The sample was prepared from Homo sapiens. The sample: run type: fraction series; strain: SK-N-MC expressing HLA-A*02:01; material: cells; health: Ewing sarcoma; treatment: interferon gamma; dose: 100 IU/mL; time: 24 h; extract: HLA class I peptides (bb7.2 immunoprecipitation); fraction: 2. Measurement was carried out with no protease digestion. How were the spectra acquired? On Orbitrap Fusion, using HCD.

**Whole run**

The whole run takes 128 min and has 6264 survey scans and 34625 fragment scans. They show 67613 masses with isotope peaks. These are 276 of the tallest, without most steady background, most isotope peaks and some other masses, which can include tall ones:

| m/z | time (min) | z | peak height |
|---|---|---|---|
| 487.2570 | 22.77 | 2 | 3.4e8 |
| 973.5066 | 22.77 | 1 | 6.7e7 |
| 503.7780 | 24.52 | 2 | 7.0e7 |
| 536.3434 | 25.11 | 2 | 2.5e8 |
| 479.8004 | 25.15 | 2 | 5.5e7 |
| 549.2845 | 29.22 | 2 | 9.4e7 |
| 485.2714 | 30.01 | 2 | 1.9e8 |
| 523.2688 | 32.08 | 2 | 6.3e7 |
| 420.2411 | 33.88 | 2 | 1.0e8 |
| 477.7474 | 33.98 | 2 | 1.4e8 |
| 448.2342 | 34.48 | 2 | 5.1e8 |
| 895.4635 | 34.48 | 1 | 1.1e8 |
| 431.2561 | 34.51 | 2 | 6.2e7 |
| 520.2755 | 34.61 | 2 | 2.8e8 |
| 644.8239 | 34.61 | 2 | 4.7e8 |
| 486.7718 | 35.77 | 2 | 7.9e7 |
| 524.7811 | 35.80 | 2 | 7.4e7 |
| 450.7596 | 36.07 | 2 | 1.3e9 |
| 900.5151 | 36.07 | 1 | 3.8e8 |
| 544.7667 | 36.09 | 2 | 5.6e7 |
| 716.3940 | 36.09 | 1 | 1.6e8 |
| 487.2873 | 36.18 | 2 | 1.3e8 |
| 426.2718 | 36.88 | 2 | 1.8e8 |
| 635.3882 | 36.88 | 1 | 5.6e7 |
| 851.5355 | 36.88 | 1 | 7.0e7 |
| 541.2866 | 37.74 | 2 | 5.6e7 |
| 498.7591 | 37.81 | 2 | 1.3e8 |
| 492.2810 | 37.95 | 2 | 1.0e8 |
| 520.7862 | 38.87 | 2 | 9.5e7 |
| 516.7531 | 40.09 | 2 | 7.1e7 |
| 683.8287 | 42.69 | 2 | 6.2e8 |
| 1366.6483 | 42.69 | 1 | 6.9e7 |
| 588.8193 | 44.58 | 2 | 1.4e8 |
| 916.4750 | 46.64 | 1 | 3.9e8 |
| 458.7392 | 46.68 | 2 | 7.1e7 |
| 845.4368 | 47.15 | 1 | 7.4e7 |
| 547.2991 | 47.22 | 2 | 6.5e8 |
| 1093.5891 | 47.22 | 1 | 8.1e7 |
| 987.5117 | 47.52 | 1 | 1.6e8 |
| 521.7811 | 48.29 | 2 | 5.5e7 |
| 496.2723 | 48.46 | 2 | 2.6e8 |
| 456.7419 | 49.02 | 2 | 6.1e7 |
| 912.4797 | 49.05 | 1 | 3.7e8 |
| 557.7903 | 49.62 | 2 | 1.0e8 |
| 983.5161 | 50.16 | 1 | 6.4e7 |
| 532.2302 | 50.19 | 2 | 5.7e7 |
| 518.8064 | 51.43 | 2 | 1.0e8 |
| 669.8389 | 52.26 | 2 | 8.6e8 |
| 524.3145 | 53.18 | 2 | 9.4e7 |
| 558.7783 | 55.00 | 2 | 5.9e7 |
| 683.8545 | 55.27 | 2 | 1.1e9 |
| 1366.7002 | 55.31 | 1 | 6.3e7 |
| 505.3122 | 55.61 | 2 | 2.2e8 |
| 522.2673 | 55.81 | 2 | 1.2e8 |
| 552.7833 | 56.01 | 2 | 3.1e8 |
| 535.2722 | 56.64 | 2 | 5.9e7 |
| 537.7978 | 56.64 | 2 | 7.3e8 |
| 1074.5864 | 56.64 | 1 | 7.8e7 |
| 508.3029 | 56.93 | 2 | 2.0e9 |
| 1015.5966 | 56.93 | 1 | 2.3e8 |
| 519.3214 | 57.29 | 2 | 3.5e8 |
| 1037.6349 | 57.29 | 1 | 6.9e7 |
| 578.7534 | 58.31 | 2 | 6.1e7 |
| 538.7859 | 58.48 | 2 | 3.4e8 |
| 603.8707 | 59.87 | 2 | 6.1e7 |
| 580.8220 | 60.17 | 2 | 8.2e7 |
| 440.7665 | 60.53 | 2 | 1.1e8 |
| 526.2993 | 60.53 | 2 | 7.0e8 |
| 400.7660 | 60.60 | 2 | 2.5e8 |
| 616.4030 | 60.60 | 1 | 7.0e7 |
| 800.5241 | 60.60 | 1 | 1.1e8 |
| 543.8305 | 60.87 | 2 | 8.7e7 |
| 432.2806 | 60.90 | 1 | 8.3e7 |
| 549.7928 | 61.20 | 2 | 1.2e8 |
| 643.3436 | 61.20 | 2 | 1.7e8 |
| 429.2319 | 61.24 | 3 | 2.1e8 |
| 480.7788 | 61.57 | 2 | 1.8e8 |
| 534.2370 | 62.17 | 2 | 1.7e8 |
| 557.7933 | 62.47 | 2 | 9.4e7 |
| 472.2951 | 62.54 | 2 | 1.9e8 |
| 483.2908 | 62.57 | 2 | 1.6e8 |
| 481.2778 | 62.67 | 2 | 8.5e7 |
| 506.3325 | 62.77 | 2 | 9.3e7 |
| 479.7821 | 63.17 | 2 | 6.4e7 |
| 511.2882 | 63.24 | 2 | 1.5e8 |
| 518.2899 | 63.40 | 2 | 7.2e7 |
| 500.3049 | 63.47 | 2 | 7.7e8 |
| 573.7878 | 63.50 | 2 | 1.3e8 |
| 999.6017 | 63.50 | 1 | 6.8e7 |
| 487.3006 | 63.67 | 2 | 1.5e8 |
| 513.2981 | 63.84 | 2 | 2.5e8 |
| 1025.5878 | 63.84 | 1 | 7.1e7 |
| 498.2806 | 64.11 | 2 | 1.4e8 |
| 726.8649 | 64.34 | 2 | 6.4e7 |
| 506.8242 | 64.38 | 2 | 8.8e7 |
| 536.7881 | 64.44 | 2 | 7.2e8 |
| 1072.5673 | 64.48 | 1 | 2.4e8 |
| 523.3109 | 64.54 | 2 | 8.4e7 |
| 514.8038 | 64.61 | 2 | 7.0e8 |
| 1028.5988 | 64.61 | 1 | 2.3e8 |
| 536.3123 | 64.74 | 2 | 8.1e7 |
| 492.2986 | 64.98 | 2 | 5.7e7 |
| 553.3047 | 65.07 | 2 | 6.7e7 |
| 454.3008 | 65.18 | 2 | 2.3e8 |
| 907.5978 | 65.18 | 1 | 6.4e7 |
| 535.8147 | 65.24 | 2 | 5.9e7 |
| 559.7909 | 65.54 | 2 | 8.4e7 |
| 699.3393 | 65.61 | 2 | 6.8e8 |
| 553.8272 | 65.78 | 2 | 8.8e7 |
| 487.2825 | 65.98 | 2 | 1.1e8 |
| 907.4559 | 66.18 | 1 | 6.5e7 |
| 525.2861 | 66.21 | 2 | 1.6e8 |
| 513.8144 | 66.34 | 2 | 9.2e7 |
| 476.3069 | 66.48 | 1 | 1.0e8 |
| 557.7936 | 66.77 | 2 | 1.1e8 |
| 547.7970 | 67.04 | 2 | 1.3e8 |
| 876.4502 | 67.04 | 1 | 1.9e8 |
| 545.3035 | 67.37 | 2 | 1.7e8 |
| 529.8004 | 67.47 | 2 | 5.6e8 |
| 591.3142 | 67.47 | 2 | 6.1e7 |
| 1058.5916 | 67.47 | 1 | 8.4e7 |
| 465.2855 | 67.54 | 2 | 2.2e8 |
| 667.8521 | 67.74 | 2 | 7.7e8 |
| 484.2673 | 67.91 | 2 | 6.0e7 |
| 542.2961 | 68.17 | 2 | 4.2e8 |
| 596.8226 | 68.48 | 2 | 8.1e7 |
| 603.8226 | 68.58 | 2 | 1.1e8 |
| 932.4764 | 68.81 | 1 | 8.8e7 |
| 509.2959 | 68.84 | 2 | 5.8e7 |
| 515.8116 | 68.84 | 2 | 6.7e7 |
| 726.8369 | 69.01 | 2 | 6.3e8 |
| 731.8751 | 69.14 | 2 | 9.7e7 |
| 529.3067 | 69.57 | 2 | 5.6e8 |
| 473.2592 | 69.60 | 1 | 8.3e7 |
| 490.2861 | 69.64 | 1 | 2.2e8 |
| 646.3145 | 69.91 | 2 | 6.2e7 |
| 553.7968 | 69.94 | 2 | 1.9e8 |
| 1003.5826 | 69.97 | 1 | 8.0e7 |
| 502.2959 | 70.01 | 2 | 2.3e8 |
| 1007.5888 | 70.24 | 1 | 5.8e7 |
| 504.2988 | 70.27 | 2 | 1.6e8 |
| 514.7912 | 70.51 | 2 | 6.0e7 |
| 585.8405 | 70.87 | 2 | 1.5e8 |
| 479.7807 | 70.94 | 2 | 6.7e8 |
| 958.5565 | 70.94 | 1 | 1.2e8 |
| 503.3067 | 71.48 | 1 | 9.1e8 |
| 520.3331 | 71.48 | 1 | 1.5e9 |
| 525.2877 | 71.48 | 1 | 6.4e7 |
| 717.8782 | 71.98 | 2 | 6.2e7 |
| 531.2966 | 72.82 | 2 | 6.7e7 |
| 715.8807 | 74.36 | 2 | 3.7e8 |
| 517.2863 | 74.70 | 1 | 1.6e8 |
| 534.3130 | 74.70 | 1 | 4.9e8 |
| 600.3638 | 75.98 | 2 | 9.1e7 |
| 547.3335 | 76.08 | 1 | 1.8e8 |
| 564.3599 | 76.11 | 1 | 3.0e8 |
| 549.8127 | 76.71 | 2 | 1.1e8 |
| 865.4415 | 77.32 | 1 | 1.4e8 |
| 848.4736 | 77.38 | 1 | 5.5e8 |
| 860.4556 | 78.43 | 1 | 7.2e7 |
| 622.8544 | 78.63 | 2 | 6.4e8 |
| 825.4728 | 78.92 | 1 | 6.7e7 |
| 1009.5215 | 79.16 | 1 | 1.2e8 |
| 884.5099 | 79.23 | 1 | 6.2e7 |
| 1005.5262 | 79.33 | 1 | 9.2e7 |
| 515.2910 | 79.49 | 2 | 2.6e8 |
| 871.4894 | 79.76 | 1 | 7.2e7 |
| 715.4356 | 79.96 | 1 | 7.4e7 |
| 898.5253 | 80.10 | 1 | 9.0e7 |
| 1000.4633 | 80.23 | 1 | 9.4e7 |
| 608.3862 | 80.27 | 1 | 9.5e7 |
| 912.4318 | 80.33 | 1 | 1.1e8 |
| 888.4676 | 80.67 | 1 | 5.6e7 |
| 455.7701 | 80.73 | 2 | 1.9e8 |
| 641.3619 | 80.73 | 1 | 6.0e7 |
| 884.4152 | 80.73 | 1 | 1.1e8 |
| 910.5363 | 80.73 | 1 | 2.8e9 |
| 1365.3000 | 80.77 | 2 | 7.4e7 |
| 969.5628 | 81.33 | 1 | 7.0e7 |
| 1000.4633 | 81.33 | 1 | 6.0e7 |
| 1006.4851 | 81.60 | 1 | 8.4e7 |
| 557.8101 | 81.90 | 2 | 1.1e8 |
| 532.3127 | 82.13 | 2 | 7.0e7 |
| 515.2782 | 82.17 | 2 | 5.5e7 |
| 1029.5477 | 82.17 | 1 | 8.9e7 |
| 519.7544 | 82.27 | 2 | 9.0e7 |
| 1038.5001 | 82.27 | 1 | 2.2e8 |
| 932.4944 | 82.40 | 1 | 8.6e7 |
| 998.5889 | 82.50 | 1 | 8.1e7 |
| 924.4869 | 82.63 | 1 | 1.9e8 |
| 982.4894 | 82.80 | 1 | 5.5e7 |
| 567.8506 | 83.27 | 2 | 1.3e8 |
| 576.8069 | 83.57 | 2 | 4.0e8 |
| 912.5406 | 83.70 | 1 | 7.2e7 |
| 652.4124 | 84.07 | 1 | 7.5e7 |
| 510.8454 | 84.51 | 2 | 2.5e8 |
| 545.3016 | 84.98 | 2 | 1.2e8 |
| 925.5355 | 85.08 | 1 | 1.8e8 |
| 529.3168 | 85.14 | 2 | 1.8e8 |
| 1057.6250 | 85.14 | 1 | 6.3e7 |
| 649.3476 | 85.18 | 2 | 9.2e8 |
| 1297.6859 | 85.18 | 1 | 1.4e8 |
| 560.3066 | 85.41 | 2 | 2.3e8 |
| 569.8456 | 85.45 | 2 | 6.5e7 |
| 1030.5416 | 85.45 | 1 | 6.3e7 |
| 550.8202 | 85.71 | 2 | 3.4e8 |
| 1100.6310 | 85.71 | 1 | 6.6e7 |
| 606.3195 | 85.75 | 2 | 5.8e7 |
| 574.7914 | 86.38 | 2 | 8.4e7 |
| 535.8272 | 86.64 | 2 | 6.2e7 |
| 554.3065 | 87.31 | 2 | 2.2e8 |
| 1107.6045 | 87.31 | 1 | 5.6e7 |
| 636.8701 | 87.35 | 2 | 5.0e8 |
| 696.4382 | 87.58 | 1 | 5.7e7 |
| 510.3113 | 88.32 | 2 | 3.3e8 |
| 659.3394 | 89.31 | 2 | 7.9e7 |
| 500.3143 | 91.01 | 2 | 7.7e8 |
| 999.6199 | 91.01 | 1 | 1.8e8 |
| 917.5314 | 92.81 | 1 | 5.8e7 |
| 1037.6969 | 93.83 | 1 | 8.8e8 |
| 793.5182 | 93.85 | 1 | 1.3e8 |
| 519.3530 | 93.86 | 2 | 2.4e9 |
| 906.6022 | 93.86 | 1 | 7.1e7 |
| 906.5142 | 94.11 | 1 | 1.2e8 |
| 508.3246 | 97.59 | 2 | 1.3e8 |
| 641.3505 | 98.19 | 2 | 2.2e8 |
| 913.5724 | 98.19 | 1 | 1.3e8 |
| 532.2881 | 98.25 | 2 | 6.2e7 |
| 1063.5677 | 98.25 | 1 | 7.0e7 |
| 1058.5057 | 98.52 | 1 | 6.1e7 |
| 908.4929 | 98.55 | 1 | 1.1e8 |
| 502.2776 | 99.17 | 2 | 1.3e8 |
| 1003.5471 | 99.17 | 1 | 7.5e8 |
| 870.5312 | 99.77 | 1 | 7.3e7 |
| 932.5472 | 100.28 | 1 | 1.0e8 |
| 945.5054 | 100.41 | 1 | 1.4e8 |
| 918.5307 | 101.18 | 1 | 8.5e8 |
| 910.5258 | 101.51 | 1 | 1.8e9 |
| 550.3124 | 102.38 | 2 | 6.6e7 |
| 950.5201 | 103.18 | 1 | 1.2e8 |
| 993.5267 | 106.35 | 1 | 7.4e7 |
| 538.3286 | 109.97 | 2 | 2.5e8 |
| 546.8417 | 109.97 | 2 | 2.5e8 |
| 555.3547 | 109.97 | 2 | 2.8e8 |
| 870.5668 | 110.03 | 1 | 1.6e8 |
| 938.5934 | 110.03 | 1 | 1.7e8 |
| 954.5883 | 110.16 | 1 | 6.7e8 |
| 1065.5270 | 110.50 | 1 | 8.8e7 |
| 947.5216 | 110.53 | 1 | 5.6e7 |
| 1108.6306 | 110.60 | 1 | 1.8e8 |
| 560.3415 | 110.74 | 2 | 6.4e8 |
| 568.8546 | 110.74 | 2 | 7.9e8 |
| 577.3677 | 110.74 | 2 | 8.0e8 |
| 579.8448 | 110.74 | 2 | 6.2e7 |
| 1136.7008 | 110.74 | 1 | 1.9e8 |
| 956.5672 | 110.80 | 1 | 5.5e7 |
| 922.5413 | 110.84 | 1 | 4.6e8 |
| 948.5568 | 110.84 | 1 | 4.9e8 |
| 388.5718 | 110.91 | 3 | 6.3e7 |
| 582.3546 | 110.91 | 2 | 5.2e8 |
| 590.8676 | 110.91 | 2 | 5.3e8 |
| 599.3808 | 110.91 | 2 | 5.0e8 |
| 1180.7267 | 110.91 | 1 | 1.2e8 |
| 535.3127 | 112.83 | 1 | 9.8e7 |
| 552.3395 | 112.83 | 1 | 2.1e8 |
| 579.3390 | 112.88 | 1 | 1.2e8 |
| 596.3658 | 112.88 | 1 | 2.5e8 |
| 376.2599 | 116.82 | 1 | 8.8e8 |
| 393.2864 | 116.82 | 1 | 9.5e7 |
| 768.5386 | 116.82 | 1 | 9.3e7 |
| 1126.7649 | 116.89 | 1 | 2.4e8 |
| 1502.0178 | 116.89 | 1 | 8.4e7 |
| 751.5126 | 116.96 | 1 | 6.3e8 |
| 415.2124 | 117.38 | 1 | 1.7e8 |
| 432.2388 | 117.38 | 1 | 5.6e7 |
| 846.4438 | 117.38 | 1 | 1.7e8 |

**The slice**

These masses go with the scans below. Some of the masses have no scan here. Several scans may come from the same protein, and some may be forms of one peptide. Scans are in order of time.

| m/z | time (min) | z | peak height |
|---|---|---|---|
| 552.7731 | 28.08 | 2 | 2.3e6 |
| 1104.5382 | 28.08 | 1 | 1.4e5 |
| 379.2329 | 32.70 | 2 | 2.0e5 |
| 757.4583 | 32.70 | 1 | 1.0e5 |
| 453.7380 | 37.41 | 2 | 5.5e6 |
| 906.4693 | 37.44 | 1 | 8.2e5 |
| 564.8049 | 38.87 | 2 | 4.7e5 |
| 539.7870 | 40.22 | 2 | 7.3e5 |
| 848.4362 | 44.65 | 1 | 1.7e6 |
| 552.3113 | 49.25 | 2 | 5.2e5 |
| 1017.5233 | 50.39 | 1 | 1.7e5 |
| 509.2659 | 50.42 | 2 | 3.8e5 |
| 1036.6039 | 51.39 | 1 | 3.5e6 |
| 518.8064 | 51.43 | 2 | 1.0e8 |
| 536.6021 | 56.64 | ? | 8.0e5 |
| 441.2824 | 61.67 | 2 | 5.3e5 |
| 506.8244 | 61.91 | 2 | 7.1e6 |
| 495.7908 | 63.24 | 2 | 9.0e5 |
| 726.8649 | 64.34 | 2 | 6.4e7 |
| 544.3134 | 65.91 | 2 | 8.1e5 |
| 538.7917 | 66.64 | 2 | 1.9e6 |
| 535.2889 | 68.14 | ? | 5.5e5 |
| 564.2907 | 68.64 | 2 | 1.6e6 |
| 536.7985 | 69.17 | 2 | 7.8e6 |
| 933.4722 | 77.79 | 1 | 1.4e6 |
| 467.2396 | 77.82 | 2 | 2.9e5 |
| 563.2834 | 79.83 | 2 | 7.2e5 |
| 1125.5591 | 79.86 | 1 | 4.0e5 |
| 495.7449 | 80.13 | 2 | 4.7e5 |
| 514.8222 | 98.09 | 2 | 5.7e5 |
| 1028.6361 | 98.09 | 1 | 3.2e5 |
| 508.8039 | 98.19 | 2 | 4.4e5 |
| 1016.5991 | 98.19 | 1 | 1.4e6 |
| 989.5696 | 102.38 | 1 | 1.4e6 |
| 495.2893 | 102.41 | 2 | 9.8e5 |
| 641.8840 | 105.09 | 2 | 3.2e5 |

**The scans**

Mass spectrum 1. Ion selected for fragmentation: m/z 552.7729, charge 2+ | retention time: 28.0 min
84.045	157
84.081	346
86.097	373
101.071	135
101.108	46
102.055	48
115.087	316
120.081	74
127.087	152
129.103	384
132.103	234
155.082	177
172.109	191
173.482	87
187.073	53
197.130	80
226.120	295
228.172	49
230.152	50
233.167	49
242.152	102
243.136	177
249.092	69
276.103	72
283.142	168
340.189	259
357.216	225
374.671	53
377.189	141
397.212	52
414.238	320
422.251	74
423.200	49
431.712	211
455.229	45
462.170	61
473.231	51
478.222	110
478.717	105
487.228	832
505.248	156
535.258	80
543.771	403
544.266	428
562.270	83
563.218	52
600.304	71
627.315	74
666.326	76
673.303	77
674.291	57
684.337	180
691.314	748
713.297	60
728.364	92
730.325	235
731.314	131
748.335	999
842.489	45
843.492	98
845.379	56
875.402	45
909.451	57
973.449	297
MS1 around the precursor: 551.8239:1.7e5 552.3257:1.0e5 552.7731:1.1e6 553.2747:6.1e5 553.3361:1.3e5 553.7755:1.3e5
Rank 1: KTM[Oxidation]QGEGPQL, probability 0.99
Source protein: Large proline-rich protein BAG6 (BAG6, P46379)
Assigned peaks:
748.34	b7
487.23	b9^2+
691.31	b6
544.27	precursor-NH3^2+
543.77	precursor-H2O^2+
86.10	immonium L/I
84.08	immonium K-NH3
414.24	y4
973.45	b9
226.12	internal-PQ
340.19	y3-NH3
730.33	b7-H2O
132.10	y1
357.22	y3
684.34	b7-CH4SO
155.08	internal-GP
243.14	y2-NH3
283.14	internal-GPQ
84.05	immonium E-H2O
505.25	b4
127.09	internal-GP-CO
377.19	b3
101.07	immonium Q
731.31	b7-NH3
478.22	b9-H2O^2+
478.72	b9-NH3^2+
242.15	y2-H2O
728.36	y7
562.27	b5
673.30	b6-H2O
627.32	b6-CH4SO
276.10	internal-M[Oxidation]Q
600.30	y6
249.09	internal-TM[Oxidation]
462.17	internal-M[Oxidation]QGE
674.29	b6-NH3
909.45	b9-CH4SO
374.67	b7^2+
187.07	internal-GE
397.21	y4-NH3
230.15	b2
423.20	b8^2+
102.06	immonium E
101.11	a1
875.40	y8

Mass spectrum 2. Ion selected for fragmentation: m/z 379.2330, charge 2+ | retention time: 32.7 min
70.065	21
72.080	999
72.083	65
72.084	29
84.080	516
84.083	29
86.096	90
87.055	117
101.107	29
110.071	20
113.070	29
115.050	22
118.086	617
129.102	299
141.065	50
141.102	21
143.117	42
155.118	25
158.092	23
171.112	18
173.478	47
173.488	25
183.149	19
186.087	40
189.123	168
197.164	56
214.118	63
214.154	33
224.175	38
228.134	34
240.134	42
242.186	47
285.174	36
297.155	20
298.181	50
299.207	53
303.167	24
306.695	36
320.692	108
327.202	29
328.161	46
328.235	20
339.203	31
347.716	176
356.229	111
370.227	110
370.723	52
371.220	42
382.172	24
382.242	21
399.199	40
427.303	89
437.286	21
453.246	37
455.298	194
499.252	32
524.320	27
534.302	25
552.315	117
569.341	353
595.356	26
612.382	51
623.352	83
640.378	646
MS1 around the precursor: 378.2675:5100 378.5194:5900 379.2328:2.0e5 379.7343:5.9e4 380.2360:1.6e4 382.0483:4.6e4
Rank 1: KLGGVNAV, probability 0.99
Source protein: Kinesin-like protein KIF7 (KIF7, Q2M1P5)
Assigned peaks:
72.08	immonium V
640.38	b7
118.09	y1
84.08	immonium K-NH3
569.34	b6
455.30	b5
189.12	y2
87.06	immonium N
552.32	b6-NH3
356.23	b4
370.23	precursor-H2O^2+
320.69	b7^2+
86.10	immonium L/I
427.30	a5
623.35	b7-NH3
214.12	internal-VN
299.21	b3
612.38	a7
242.19	b2
328.16	internal-GGVN
186.09	internal-NA
224.18	b2-H2O
285.17	b6^2+
228.13	internal-LGG
499.25	y6-NH3
339.20	b4-NH3
101.11	a1
327.20	internal-LGGV
303.17	y3
158.09	internal-NA-CO
115.05	internal-GG
437.29	b5-H2O
328.24	a4
171.11	y2-H2O

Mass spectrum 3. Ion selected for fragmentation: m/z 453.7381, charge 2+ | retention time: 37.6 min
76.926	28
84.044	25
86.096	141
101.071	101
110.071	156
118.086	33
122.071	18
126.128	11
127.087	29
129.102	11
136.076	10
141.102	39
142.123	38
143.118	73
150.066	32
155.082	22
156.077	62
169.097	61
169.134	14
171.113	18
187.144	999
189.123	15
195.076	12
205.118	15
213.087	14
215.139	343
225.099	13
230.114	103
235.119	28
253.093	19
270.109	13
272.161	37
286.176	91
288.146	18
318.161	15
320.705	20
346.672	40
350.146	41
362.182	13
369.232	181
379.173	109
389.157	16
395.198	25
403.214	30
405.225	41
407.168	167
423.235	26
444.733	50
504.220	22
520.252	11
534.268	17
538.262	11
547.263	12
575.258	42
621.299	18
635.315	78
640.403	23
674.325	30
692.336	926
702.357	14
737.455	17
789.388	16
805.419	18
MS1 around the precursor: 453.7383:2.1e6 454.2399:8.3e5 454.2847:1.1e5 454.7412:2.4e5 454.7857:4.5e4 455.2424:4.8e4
Rank 1: TLGPDHPAV, probability 0.99
Source protein: Kinesin light chain 4 (KLC4, Q9NSK0)
Assigned peaks:
187.14	a2
692.34	y7
215.14	b2
407.17	internal-GPDH
110.07	immonium H
86.10	immonium L/I
286.18	y3
635.32	y6
169.10	internal-PA
444.73	precursor-H2O^2+
405.23	y4-H2O
350.15	internal-PDH
346.67	y7^2+
141.10	internal-PA-CO
272.16	b3
118.09	y1
674.33	y7-H2O
403.21	y8^2+
127.09	internal-GP-CO
235.12	internal-HP
423.24	y4
395.20	b8^2+
155.08	internal-GP
253.09	internal-DH
621.30	b6
805.42	y8
171.11	y2-H2O
789.39	b8
318.16	y6^2+
189.12	y2
213.09	internal-PD
270.11	internal-GPD
225.10	internal-DH-CO
520.25	y5-H2O
538.26	y5

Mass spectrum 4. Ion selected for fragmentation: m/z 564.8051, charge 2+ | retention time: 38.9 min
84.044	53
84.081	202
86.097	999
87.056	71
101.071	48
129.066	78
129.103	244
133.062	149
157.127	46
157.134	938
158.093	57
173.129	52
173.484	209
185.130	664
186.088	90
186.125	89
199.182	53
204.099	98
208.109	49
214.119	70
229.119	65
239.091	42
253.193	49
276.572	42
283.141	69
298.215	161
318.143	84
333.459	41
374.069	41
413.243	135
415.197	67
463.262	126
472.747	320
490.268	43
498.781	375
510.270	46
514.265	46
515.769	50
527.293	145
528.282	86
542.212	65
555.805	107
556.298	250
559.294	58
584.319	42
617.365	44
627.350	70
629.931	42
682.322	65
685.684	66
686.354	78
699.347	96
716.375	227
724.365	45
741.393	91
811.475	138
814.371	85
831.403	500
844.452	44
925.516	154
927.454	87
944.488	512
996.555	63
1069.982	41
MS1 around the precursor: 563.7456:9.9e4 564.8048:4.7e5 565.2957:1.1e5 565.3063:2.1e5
Rank 1: ALLDGKNVNAGG, probability 0.99
Source protein: Non-selective voltage-gated ion channel VDAC1 (VDAC1, P21796)
Assigned peaks:
86.10	immonium L/I
157.13	a2
185.13	b2
944.49	y10
831.40	y9
498.78	b10^2+
472.75	y10^2+
556.30	precursor-NH3^2+
716.38	y8
84.08	immonium K-NH3
298.22	b3
925.52	b9
133.06	y2
527.29	b11^2+
811.48	b8
413.24	b4
463.26	b9^2+
555.81	precursor-H2O^2+
204.10	y3
699.35	y8-NH3
186.09	y3-H2O
186.13	internal-GK
927.45	y10-NH3
814.37	y9-NH3
318.14	y4
129.07	internal-AG
87.06	immonium N
214.12	internal-NV
415.20	internal-DGKN
229.12	internal-LD
996.56	b10
101.07	internal-AG-CO
490.27	b10-NH3^2+

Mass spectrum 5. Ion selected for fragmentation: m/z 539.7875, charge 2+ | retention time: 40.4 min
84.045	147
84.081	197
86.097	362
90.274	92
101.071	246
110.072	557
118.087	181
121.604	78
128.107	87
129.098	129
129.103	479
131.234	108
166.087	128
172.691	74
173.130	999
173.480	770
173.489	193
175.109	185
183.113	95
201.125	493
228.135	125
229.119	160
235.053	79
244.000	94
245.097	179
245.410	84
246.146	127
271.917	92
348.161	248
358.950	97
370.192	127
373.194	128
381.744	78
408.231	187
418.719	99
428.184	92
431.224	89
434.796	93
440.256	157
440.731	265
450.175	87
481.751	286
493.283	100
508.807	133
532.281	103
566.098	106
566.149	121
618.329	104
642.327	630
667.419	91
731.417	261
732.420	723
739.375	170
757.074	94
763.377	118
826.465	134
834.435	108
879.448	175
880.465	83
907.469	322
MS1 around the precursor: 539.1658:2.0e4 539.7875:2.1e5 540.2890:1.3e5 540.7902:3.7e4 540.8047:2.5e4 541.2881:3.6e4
Rank 1: SLM[Oxidation]LLQMAGV, probability 0.85
Source protein: Sushi domain-containing protein 1 (SUSD1, Q6UWL2)
Assigned peaks:
173.13	a2
201.13	b2
86.10	immonium L/I
731.42	y7
348.16	b3
101.07	immonium Q
175.11	y2
118.09	y1
84.05	immonium Q-NH3
373.19	internal-LQM
246.15	y3
228.14	y3-H2O
618.33	y6
183.11	b2-H2O

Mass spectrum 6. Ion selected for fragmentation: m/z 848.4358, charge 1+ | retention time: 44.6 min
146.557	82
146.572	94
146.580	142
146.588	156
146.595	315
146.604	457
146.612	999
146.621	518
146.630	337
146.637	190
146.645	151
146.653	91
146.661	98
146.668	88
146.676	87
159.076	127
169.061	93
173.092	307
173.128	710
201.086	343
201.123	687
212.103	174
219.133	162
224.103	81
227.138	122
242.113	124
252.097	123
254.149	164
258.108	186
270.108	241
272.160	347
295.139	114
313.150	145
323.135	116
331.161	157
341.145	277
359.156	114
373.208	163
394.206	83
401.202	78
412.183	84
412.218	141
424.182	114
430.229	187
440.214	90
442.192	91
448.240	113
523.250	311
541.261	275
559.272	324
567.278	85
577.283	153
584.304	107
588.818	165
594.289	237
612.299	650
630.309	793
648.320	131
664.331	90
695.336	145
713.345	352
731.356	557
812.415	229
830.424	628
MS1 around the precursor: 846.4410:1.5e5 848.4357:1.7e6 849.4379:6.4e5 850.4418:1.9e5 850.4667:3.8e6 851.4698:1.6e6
Rank 1: SLAEGTATV, probability 0.99
Source protein: Copper-transporting ATPase 2 (ATP7B, P35670)
Assigned peaks:
630.31	b7
173.13	a2
201.12	b2
612.30	b7-H2O
830.42	precursor-H2O
731.36	b8
713.35	b8-H2O
272.16	b3
201.09	internal-AE
559.27	b6
173.09	internal-TA
541.26	b6-H2O
430.23	y5-H2O
258.11	internal-AEG
373.21	y4-H2O
219.13	y2
331.16	internal-GTAT
577.28	y6
648.32	y7
159.08	internal-GT
359.16	internal-AEGT
448.24	y5
440.21	b5-H2O
401.20	b4

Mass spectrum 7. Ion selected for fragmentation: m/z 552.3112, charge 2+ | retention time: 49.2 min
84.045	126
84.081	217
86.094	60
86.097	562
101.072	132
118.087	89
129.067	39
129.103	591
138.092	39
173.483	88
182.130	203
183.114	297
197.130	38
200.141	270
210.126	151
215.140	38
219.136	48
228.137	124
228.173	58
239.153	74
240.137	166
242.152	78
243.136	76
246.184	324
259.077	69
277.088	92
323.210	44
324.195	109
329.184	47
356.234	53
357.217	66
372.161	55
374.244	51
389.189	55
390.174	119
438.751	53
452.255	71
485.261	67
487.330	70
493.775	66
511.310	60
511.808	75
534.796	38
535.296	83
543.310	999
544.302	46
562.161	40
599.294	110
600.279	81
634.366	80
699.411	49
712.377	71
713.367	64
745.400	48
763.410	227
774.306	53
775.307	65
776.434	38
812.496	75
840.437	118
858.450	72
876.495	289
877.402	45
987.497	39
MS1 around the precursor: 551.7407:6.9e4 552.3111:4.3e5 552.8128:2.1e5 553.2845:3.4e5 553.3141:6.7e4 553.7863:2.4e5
Rank 1: QVIEM[Oxidation]LQKV, probability 0.99
Source protein: Phosphatidylinositol 4,5-bisphosphate 3-kinase catalytic subunit gamma isoform (PIK3CG, P48736)
Assigned peaks:
543.31	precursor-H2O^2+
86.10	immonium L/I
246.18	y2
876.50	y7
200.14	a2
763.41	y6
84.08	immonium K-NH3
210.13	b2-H2O
101.07	a1
84.05	immonium E-H2O
228.14	b2
390.17	internal-IEM[Oxidation]
840.44	b7-H2O
599.29	b5-H2O
324.20	b3-NH3
277.09	internal-EM[Oxidation]
118.09	y1
600.28	b5-NH3
634.37	y5
242.15	internal-LQ
243.14	internal-IE
812.50	y7-CH4SO
858.45	b7
452.26	b4-H2O
712.38	b6-H2O
487.33	y4
259.08	internal-EM[Oxidation]-H2O
485.26	b8-NH3^2+
357.22	y3-NH3
493.78	b8^2+
713.37	b6-NH3
228.17	y2-H2O
389.19	internal-M[Oxidation]LQ
372.16	internal-IEM[Oxidation]-H2O
438.75	y7^2+
356.23	y3-H2O
374.24	y3
699.41	y6-CH4SO
745.40	y6-H2O
323.21	b3-H2O
215.14	internal-IE-CO

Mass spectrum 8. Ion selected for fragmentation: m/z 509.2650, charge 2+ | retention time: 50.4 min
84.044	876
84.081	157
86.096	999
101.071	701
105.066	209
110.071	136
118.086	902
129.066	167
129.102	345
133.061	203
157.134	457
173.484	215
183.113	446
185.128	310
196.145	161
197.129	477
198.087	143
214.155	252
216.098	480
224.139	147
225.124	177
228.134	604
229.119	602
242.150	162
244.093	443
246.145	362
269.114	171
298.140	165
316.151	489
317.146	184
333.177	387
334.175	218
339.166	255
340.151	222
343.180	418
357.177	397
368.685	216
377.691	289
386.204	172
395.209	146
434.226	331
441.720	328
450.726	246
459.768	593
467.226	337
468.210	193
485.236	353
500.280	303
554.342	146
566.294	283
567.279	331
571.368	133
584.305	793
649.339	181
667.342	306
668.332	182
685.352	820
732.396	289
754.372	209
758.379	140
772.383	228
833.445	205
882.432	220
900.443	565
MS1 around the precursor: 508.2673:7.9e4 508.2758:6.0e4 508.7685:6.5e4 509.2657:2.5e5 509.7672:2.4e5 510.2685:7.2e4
Rank 1: QLDQVTSQV, probability 0.99
Source protein: Protein KTI12 homolog (KTI12, Q96EK9)
Assigned peaks:
86.10	immonium L/I
118.09	y1
84.04	immonium Q-NH3
685.35	b6
584.31	b5
101.07	a1
228.13	y2-H2O
229.12	y2-NH3
900.44	b8
316.15	y3-NH3
216.10	internal-SQ
244.09	internal-DQ
357.18	b3
333.18	y3
246.15	y2
485.24	b4
467.23	b4-H2O
434.23	y4
567.28	b5-NH3
667.34	b6-H2O
566.29	b5-H2O
339.17	b3-H2O
214.16	a2
772.38	b7
340.15	b3-NH3
882.43	b8-H2O
754.37	b7-H2O
468.21	b4-NH3
317.15	internal-TSQ
668.33	b6-NH3
225.12	b2-NH3
242.15	b2
224.14	b2-H2O
198.09	internal-SQ-H2O

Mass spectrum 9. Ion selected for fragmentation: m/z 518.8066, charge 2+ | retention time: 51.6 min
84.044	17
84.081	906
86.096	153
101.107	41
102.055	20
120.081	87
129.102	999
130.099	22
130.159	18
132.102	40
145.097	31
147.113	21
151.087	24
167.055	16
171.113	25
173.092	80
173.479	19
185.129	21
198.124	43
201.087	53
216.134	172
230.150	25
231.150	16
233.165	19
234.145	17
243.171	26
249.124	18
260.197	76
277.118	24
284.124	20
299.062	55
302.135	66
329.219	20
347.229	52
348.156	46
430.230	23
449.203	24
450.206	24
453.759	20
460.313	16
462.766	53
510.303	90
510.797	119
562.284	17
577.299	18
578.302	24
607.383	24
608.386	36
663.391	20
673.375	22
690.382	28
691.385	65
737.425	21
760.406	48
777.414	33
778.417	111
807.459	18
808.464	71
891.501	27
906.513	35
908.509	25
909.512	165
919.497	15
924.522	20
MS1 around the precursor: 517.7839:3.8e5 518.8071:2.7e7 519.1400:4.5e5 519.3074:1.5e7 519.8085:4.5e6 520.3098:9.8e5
Rank 1: KTAEFLSKL, probability 0.99
Source protein: Epithelial-stromal interaction protein 1 (EPSTI1, Q96J88)
Assigned peaks:
84.08	immonium K-NH3
86.10	immonium L/I
120.08	immonium F
260.20	y2
347.23	y3
101.11	a1
132.10	y1
777.41	b7
690.38	b6
243.17	y2-NH3
230.15	b2
908.51	y8
607.38	y5
430.23	b4
102.06	immonium E
329.22	y3-H2O
807.46	y7
577.30	b5
84.04	immonium E-H2O
460.31	y4

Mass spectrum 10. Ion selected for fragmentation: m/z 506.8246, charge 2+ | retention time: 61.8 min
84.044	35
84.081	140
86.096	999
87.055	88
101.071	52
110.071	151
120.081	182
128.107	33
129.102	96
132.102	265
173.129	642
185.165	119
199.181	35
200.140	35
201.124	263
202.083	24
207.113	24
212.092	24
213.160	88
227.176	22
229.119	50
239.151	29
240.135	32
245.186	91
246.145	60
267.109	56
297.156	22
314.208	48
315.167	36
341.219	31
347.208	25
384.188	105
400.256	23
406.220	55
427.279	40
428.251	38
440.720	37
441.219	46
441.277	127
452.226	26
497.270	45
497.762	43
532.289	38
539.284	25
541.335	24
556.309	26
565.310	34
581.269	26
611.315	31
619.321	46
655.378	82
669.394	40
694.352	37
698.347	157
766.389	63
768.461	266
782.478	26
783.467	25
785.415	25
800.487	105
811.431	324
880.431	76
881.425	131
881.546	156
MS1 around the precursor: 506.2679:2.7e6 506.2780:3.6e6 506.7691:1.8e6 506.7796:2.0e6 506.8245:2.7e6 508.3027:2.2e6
Rank 1: VLQKGEILL, probability 0.75; VIGGTIGGLLL, probability 0.25
The fragments do not clearly separate these candidates.
Source protein: Centrosomal protein of 68 kDa (CEP68, Q76N32), if the peptide is right
Assigned peaks under the best match:
86.10	immonium L/I
768.46	b7
132.10	y1
881.55	b8
84.08	immonium K-NH3
441.28	b8^2+
185.17	a2
800.49	y7
245.19	y2
213.16	b2
655.38	b6
101.07	immonium Q
428.25	internal-KGEI
315.17	internal-KGE
84.04	immonium E-H2O
341.22	b3
782.48	y7-H2O
783.47	y7-NH3
297.16	internal-KGE-H2O
227.18	y2-H2O
Probable second peptide in the scan: KAFGQSFNL, 2+, precursor 506.27. Ions: b2 200.14, y2 246.15, b3 347.21, b5 532.29, b6 619.32, b7 766.39, b8 880.43

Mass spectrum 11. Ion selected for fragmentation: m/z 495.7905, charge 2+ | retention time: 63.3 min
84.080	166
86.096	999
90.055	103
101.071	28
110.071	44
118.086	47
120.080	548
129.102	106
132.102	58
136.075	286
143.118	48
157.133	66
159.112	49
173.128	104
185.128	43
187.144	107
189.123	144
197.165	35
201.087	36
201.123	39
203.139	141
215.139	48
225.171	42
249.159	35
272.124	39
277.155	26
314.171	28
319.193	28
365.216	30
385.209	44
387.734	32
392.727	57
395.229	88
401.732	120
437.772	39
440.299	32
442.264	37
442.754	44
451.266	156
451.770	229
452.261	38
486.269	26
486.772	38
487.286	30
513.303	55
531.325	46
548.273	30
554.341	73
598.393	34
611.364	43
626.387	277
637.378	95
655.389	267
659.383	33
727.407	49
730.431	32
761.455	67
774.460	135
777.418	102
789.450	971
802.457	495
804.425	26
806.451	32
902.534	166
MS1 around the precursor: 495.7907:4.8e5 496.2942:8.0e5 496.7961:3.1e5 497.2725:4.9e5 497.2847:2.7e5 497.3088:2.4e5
Rank 1: RLLGNTFVA, probability 0.99
Source protein: Large proline-rich protein BAG6 (BAG6, P46379)
Assigned peaks:
86.10	immonium L/I
120.08	immonium F
802.46	b7
655.39	b6
451.27	b8^2+
189.12	y2
774.46	a7
401.73	b7^2+
90.06	y1
637.38	b6-H2O
554.34	b5
392.73	b7-H2O^2+
442.75	b8-NH3^2+
442.26	b8-H2O^2+
440.30	b4
319.19	b6-H2O^2+
Probable second peptide in the scan: KLAEALYIA, 2+, precursor 496.29. Ions: y2 203.14, b5 513.30, b6 626.39, b7 789.45, b8 902.53

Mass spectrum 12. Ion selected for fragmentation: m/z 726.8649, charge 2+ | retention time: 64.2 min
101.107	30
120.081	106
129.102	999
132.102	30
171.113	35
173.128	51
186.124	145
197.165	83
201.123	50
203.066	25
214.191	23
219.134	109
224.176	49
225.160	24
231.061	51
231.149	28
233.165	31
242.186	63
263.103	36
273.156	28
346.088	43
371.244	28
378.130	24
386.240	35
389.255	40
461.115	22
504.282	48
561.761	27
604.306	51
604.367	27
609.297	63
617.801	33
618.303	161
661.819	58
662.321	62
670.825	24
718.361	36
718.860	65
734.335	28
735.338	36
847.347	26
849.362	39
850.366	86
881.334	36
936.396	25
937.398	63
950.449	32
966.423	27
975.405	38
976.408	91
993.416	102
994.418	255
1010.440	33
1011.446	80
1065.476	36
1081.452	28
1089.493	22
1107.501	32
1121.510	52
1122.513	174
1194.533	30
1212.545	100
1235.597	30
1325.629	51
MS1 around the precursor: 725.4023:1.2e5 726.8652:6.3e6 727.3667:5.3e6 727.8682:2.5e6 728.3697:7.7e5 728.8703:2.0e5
Rank 1: no peptide assigned

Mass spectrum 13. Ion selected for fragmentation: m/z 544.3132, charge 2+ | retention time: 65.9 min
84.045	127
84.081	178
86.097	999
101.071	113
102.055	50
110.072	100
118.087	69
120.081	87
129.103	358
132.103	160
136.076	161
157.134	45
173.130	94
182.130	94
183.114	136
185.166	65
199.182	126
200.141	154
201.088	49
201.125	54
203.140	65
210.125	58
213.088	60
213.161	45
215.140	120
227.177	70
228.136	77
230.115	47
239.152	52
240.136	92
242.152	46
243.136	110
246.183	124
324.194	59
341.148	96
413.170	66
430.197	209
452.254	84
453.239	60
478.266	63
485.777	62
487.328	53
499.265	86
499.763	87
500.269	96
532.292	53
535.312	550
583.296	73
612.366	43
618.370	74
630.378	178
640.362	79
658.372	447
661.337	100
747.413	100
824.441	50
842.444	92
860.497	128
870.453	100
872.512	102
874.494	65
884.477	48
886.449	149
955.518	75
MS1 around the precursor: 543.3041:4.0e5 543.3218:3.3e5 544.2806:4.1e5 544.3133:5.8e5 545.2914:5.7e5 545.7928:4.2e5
Against scan 7, the neutral mass is about 16.00 Da lighter. Shared peaks include that scan's b2, y1, y2 and y4. Shifted by that mass, divided by the ion's charge: scan 7's b7 to 842.44, b8^2+ to 485.78, y5 to 618.37, y6 to 747.41, y7 to 860.50.
Rank 1: QVIEMLQKV, probability 0.99
Source protein: Phosphatidylinositol 4,5-bisphosphate 3-kinase catalytic subunit gamma isoform (PIK3CG, P48736)
Assigned peaks:
86.10	immonium L/I
535.31	precursor-H2O^2+
84.08	immonium K-NH3
200.14	a2
860.50	y7
84.05	immonium E-H2O
246.18	y2
101.07	a1
747.41	y6
842.44	b7
452.25	b4-H2O
228.14	b2
618.37	y5
583.30	b5-H2O
118.09	y1
485.78	b8^2+
453.24	b4-NH3
324.19	b3-NH3
210.13	b2-H2O
487.33	y4
824.44	b7-H2O
102.06	immonium E

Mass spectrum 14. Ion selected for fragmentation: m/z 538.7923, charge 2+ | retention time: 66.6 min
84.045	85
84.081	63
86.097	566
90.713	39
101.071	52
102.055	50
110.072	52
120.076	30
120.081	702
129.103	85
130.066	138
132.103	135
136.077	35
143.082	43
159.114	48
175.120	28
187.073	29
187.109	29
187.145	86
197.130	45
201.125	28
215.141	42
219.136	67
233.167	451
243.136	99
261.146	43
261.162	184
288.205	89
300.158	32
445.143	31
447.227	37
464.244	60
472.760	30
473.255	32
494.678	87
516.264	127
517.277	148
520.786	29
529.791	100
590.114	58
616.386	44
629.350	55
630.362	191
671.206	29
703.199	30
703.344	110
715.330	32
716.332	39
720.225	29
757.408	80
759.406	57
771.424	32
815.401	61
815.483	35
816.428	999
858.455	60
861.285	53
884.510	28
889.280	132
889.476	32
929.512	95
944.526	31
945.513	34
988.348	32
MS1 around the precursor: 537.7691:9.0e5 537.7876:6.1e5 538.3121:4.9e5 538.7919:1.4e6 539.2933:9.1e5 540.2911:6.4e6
Rank 1: FLGEINDRL, probability 0.99
Source protein: Zinc finger and SCAN domain-containing protein 16 (ZSCAN16, Q9H4T2)
Assigned peaks:
816.43	y7
120.08	immonium F
86.10	immonium L/I
233.17	a2
630.36	y5
261.16	b2
517.28	y4
132.10	y1
529.79	precursor-H2O^2+
243.14	internal-EI
929.51	y8
288.21	y2
84.05	immonium E-H2O
464.24	b8-H2O^2+
759.41	y6
102.06	immonium E
215.14	internal-EI-CO
447.23	b4
300.16	internal-LGE
187.07	internal-GE

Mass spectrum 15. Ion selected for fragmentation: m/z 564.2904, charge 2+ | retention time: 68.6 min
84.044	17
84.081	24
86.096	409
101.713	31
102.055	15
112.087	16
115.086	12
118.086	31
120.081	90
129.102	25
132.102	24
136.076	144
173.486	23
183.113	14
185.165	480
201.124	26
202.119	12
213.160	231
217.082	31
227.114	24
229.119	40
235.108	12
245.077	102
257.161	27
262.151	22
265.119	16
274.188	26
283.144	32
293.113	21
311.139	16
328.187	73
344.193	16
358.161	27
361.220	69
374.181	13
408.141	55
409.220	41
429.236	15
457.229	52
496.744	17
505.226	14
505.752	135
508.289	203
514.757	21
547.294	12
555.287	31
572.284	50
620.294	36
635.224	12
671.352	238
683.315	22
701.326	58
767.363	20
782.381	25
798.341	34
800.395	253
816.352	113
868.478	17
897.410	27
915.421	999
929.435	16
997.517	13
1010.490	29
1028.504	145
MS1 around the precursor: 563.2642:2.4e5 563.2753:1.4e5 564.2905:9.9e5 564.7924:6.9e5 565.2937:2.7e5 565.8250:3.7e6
Rank 1: VLDEYFSRV, probability 0.99
Source protein: AP-4 complex subunit sigma-1 (AP4S1, Q9Y587)
Assigned peaks:
915.42	y7
185.17	a2
86.10	immonium L/I
800.40	y6
671.35	y5
213.16	b2
508.29	y4
1028.50	y8
136.08	immonium Y
505.75	b8^2+
245.08	internal-DE
120.08	immonium F
328.19	b3
361.22	y3
408.14	internal-DEY
457.23	b4
229.12	internal-LD
620.29	b5
283.14	internal-YF-CO
217.08	internal-DE-CO
555.29	precursor-H2O^2+
118.09	y1
1010.49	b8
257.16	y2-NH3
358.16	internal-LDE
897.41	y7-H2O
274.19	y2
201.12	internal-LD-CO
782.38	y6-H2O
293.11	internal-EY
514.76	y8^2+
767.36	b6
496.74	b8-H2O^2+
84.04	immonium E-H2O
265.12	internal-EY-CO
311.14	internal-YF
344.19	y3-NH3
112.09	immonium R-NH3
102.06	immonium E
429.24	a4
235.11	internal-FS

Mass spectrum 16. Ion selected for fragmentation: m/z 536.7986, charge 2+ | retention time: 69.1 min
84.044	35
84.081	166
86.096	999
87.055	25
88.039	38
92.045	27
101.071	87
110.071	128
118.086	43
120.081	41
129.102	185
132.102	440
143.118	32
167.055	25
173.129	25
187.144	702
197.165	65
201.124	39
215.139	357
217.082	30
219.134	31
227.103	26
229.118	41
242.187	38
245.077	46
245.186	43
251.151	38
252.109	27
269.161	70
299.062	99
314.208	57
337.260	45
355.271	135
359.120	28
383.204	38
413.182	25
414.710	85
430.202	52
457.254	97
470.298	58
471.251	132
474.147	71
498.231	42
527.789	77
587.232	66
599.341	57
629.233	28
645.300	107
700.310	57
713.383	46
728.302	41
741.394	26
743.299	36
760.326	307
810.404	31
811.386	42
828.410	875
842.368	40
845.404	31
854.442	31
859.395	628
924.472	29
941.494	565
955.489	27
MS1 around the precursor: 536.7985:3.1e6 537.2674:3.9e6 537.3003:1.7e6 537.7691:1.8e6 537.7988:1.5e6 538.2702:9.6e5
Rank 1: KLIDENDLL, probability 0.99
Source protein: Kinesin-like protein KIF7 (KIF7, Q2M1P5)
Assigned peaks:
86.10	immonium L/I
828.41	b7
941.49	b8
132.10	y1
84.08	immonium K-NH3
355.27	b3
471.25	b8^2+
414.71	b7^2+
527.79	precursor-H2O^2+
474.15	internal-DEND
470.30	b4
599.34	b5
700.31	y6-H2O
245.08	internal-DE
713.38	b6
337.26	b3-H2O
245.19	y2
811.39	b7-NH3
229.12	internal-ID
201.12	internal-ID-CO
242.19	b2
88.04	immonium D
84.04	immonium E-H2O
810.40	b7-H2O
217.08	internal-DE-CO
924.47	b8-NH3
359.12	internal-DEN
87.06	immonium N
Probable second peptide in the scan: TLVDFDNHL, 2+, precursor 537.27. Ions: b2 215.14, y2 269.16, b3 314.21, y3 383.20, y4 498.23, y5 645.30, y6 760.33, y7 859.40

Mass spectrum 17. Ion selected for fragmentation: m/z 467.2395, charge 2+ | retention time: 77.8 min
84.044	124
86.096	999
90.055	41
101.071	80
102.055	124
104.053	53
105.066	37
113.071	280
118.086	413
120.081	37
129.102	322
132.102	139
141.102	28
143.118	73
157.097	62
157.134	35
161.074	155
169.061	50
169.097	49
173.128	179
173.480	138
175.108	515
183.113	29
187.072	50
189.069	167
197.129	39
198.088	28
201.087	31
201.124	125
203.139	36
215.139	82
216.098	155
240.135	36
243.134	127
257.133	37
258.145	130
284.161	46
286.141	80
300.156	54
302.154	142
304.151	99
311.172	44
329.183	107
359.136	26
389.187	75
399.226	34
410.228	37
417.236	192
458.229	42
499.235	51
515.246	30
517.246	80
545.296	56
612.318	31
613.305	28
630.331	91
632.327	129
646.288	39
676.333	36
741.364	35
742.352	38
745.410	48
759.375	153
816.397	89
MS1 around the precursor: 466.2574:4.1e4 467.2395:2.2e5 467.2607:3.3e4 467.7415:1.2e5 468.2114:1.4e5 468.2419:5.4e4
Rank 1: GMISQLEGV, probability 0.99
Source protein: Copper-transporting ATPase 2 (ATP7B, P35670)
Assigned peaks:
86.10	immonium L/I
175.11	y2
118.09	y1
417.24	y4
173.13	internal-IS-CO
189.07	b2
216.10	internal-SQ
161.07	a2
759.38	b7
302.15	b3
632.33	y6
243.13	internal-LE
201.12	internal-IS
84.04	immonium E-H2O
102.06	immonium E
329.18	internal-ISQ
304.15	y3
630.33	b6
816.40	b8
215.14	internal-LE-CO
101.07	immonium Q
517.25	b5
286.14	y3-H2O
389.19	b4
157.10	y2-H2O
545.30	y5
300.16	internal-LEG
104.05	immonium M
499.24	b5-H2O
187.07	internal-EG
169.06	internal-EG-H2O
745.41	y7
311.17	internal-ISQ-H2O
458.23	internal-SQLE
742.35	b7-NH3
741.36	b7-H2O
399.23	y4-H2O
612.32	b6-H2O
183.11	internal-IS-H2O
613.31	b6-NH3
198.09	internal-SQ-H2O

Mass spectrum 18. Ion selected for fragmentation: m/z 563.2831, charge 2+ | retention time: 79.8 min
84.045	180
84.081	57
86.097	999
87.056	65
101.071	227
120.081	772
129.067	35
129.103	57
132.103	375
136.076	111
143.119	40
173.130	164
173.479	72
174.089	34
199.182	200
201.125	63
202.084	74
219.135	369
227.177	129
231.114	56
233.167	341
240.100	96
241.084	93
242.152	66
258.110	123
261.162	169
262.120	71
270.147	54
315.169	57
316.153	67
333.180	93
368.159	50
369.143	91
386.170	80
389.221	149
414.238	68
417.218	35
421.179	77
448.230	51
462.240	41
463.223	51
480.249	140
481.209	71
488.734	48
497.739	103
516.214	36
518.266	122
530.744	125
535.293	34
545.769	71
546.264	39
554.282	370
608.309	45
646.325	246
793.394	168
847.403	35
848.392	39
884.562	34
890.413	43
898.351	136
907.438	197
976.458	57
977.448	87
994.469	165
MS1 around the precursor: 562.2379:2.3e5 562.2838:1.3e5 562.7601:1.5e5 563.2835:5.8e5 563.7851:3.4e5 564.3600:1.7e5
Rank 1: FLQEQFNSI, probability 0.99
Source protein: Large proline-rich protein BAG6 (BAG6, P46379)
Assigned peaks:
86.10	immonium L/I
120.08	immonium F
132.10	y1
554.28	precursor-H2O^2+
219.14	y2
233.17	a2
646.33	b5
101.07	immonium Q
907.44	b7
84.05	immonium E-H2O
261.16	b2
793.39	b6
994.47	b8
389.22	b3
480.25	y4
258.11	internal-QE
518.27	b4
240.10	internal-QE-H2O
333.18	y3
977.45	b8-NH3
386.17	internal-QEQ
202.08	internal-NS
262.12	internal-FN
316.15	y3-NH3
242.15	internal-LQ
87.06	immonium N
201.13	y2-H2O
976.46	b8-H2O
315.17	y3-H2O
463.22	y4-NH3
368.16	internal-QEQ-H2O
608.31	y5
890.41	b7-NH3
462.24	y4-H2O
848.39	y7-NH3
847.40	y7-H2O
174.09	internal-NS-CO

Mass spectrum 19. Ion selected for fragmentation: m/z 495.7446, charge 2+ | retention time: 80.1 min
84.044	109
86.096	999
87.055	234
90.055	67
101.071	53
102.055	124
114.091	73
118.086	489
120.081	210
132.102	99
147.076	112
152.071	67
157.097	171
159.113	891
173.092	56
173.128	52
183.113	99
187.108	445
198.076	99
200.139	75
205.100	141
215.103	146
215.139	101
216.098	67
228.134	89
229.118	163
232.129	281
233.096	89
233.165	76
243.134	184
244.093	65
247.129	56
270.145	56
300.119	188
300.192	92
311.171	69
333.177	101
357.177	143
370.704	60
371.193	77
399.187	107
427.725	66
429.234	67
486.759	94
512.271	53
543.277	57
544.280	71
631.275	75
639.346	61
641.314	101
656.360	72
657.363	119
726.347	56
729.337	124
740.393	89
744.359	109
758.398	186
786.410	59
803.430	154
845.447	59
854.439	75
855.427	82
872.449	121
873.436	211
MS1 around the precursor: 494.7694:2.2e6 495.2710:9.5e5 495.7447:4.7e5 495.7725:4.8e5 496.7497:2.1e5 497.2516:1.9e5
Rank 1: unassigned
Some peaks fit a peptide that may have been co-isolated: SVLENLTNV, 2+, precursor 494.77. Ions: y1 118.09, b2 187.11, y2 232.13, b3 300.19, y3 333.18, b4 429.23, b5 543.28, b6 656.36

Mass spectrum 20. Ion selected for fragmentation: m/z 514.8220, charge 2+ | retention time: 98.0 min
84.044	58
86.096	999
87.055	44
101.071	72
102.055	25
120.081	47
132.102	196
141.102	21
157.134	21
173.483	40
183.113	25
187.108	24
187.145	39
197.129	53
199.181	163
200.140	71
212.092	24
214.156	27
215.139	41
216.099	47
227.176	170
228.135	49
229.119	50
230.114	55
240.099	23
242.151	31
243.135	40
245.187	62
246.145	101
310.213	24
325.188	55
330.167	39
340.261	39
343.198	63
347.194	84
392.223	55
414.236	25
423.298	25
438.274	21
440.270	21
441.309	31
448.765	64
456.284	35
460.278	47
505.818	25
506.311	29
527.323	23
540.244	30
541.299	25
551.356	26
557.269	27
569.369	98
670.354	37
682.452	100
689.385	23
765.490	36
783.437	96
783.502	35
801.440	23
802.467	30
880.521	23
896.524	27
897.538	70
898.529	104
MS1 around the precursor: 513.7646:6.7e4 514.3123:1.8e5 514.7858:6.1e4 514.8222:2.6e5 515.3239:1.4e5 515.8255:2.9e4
Rank 1: ILLTQITNL, probability 0.98
Source protein: Lysosomal acid lipase/cholesteryl ester hydrolase (LIPA, P38571)
Assigned peaks:
86.10	immonium L/I
132.10	y1
227.18	b2
199.18	a2
898.53	y8-NH3
246.15	y2
682.45	b6
569.37	b5
347.19	y3
101.07	immonium Q
897.54	b8
84.04	immonium Q-NH3
230.11	internal-TQ
229.12	y2-NH3
228.14	y2-H2O
460.28	y4
216.10	internal-TN
87.06	immonium N
340.26	b3
330.17	y3-NH3
765.49	b7-H2O
783.50	b7
456.28	internal-LLTQ
441.31	b4
242.15	internal-QI
802.47	y7
506.31	precursor-NH3^2+
214.16	internal-QI-CO
551.36	b5-H2O
423.30	b4-H2O
505.82	precursor-H2O^2+
689.39	y6
880.52	b8-NH3
Probable second peptide in the scan: TLQALQQLL, 2+, precursor 514.31. Ions: b2 215.14, y2 245.19, b3 343.20, b4 414.24, b5 527.32, b7 783.44, b8 896.52

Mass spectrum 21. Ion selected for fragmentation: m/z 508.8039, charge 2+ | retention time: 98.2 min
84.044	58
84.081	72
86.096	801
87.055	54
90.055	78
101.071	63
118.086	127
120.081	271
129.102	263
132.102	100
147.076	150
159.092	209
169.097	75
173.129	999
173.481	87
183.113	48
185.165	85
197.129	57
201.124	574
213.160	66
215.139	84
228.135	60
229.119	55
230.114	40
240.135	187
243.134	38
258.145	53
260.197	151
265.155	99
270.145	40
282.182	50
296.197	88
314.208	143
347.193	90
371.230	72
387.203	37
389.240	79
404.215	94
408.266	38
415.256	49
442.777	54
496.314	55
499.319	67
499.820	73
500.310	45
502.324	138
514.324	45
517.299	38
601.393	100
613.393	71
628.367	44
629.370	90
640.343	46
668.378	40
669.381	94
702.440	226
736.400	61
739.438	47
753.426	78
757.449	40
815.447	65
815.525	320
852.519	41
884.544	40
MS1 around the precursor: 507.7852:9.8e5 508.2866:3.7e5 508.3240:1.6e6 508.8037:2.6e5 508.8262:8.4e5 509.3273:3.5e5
Rank 1: VLSSLLGSLGA, probability 0.99
Source protein: Large proline-rich protein BAG6 (BAG6, P46379)
Assigned peaks:
86.10	immonium L/I
240.14	internal-LGS-H2O
147.08	y2
404.22	y5
347.19	y4
185.17	a2
90.06	y1
371.23	internal-SLLG
613.39	b6
213.16	b2
258.15	internal-LGS
282.18	b3-H2O
739.44	b8-H2O
500.31	b5
852.52	b9-H2O
757.45	b8
517.30	y6
Probable second peptide in the scan: SLLTVIEKL, 2+, precursor 508.32. Ions: y1 132.10, b2 201.12, y2 260.20, b3 314.21, y3 389.24, b4 415.26, y4 502.32, b5 514.32, y5 601.39, y6 702.44, y7 815.53, b8 884.54

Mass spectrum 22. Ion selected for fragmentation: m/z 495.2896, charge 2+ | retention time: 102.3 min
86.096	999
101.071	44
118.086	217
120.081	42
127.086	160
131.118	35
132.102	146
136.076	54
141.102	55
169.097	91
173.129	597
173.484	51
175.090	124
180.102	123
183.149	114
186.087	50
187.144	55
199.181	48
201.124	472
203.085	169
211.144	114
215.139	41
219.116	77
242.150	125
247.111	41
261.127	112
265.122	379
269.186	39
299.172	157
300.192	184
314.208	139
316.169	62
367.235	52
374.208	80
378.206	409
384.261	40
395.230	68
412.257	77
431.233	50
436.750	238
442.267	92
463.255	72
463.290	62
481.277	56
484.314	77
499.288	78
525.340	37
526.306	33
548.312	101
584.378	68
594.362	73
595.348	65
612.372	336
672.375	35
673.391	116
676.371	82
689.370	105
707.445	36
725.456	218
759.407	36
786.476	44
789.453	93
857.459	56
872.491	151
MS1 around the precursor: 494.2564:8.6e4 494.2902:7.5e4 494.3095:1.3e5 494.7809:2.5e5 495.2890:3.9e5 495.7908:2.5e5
Rank 1: SLLQGIIM[Oxidation]V, probability 0.99
Source protein: Solute carrier family 41 member 2 (SLC41A2, Q96JW4)
Assigned peaks:
86.10	immonium L/I
173.13	a2
201.12	b2
378.21	y3
265.12	y2
612.37	b6
725.46	b7
118.09	y1
299.17	internal-LQG
872.49	b8
314.21	b3
242.15	internal-LQ
261.13	internal-IM[Oxidation]
548.31	y5
789.45	y7
442.27	b4
676.37	y6
374.21	internal-IIM[Oxidation]
499.29	b5
412.26	internal-LLQG
484.31	y5-CH4SO
594.36	b6-H2O
584.38	a6
595.35	b6-NH3
463.29	precursor-CH4SO^2+
481.28	b5-H2O
431.23	internal-GIIM[Oxidation]
186.09	internal-QG
101.07	immonium Q
247.11	y2-H2O
707.45	b7-H2O
Probable second peptide in the scan: AMLPIYPAI, 2+, precursor 494.78. Ions: y1 132.10, b2 203.09, y3 300.19, b3 316.17, y4 463.26, b5 526.31, y6 673.39, b6 689.37, y7 786.48, b8 857.46

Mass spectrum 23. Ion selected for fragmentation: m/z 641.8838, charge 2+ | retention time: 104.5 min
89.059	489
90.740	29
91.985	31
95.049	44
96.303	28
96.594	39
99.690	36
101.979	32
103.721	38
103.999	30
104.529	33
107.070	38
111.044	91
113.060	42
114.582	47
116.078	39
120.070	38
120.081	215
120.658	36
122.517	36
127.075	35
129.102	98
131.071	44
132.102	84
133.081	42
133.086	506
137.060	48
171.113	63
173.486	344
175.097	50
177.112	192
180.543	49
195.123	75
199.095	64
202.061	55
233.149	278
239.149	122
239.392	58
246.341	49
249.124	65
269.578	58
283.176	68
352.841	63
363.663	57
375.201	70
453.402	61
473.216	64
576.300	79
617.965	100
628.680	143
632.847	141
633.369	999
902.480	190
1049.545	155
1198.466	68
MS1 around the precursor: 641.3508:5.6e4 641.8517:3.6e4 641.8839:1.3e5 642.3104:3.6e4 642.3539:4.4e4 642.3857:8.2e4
Rank 1: not identified

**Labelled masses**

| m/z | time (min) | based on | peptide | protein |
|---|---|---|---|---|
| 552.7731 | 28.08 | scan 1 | KTM[Oxidation]QGEGPQL | BAG6 |
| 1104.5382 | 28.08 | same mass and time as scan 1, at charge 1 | KTM[Oxidation]QGEGPQL | BAG6 |
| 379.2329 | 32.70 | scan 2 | KLGGVNAV | KIF7 |
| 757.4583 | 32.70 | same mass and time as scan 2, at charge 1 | KLGGVNAV | KIF7 |
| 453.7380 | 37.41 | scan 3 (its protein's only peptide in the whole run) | TLGPDHPAV | KLC4 (rests on one peptide) |
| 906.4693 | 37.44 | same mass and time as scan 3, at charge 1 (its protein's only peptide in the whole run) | TLGPDHPAV | KLC4 (rests on one peptide) |
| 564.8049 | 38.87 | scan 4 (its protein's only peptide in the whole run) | ALLDGKNVNAGG | VDAC1 (rests on one peptide) |
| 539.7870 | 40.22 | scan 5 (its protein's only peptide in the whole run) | SLM[Oxidation]LLQMAGV | SUSD1 (rests on one peptide) |
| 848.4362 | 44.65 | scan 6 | SLAEGTATV | ATP7B |
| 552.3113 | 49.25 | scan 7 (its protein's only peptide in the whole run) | QVIEM[Oxidation]LQKV | PIK3CG (rests on one peptide) |
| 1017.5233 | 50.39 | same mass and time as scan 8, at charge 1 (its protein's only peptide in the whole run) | QLDQVTSQV | KTI12 (rests on one peptide) |
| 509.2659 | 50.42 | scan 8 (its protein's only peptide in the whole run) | QLDQVTSQV | KTI12 (rests on one peptide) |
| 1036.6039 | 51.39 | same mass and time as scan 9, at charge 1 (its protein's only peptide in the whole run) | KTAEFLSKL | EPSTI1 (rests on one peptide) |
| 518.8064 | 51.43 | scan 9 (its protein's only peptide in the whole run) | KTAEFLSKL | EPSTI1 (rests on one peptide) |
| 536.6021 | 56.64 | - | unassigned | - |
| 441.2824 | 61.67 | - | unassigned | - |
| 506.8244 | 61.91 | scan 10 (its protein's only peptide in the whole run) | VLQKGEILL (uncertain) | CEP68, if the peptide is right (rests on one peptide) |
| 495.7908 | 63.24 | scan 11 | RLLGNTFVA | BAG6 |
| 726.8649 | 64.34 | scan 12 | unassigned | - |
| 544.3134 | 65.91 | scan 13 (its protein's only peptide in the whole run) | QVIEMLQKV | PIK3CG (rests on one peptide) |
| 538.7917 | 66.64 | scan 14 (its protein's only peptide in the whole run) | FLGEINDRL | ZSCAN16 (rests on one peptide) |
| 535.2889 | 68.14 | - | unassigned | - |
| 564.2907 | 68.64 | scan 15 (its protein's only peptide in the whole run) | VLDEYFSRV | AP4S1 (rests on one peptide) |
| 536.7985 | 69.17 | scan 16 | KLIDENDLL | KIF7 |
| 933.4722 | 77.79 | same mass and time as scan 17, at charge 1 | GMISQLEGV | ATP7B |
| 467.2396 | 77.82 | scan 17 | GMISQLEGV | ATP7B |
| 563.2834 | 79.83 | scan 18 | FLQEQFNSI | BAG6 |
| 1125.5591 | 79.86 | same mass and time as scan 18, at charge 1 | FLQEQFNSI | BAG6 |
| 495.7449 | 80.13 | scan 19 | unassigned | - |
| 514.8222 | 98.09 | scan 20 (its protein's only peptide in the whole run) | ILLTQITNL | LIPA (rests on one peptide) |
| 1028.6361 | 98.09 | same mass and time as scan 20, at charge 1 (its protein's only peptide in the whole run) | ILLTQITNL | LIPA (rests on one peptide) |
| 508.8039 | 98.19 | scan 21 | VLSSLLGSLGA | BAG6 |
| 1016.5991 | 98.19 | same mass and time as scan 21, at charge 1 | VLSSLLGSLGA | BAG6 |
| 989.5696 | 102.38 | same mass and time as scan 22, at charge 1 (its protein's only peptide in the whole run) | SLLQGIIM[Oxidation]V | SLC41A2 (rests on one peptide) |
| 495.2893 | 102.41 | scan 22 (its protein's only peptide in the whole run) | SLLQGIIM[Oxidation]V | SLC41A2 (rests on one peptide) |
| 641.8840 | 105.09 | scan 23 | unassigned | - |

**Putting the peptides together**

- Scans 1, 11, 18 and 21: 4 peptides of Large proline-rich protein BAG6 (BAG6, P46379). These scans cover residues 331-339, 708-718, 841-849 and 1052-1061 of its 1132 residues.
- Scans 2 and 16: 2 peptides of Kinesin-like protein KIF7 (KIF7, Q2M1P5). These scans cover residues 129-137 and 1210-1217 of its 1343 residues.
- Scans 6 and 17: 2 peptides of Copper-transporting ATPase 2 (ATP7B, P35670). These scans cover residues 379-387 and 393-401 of its 1465 residues.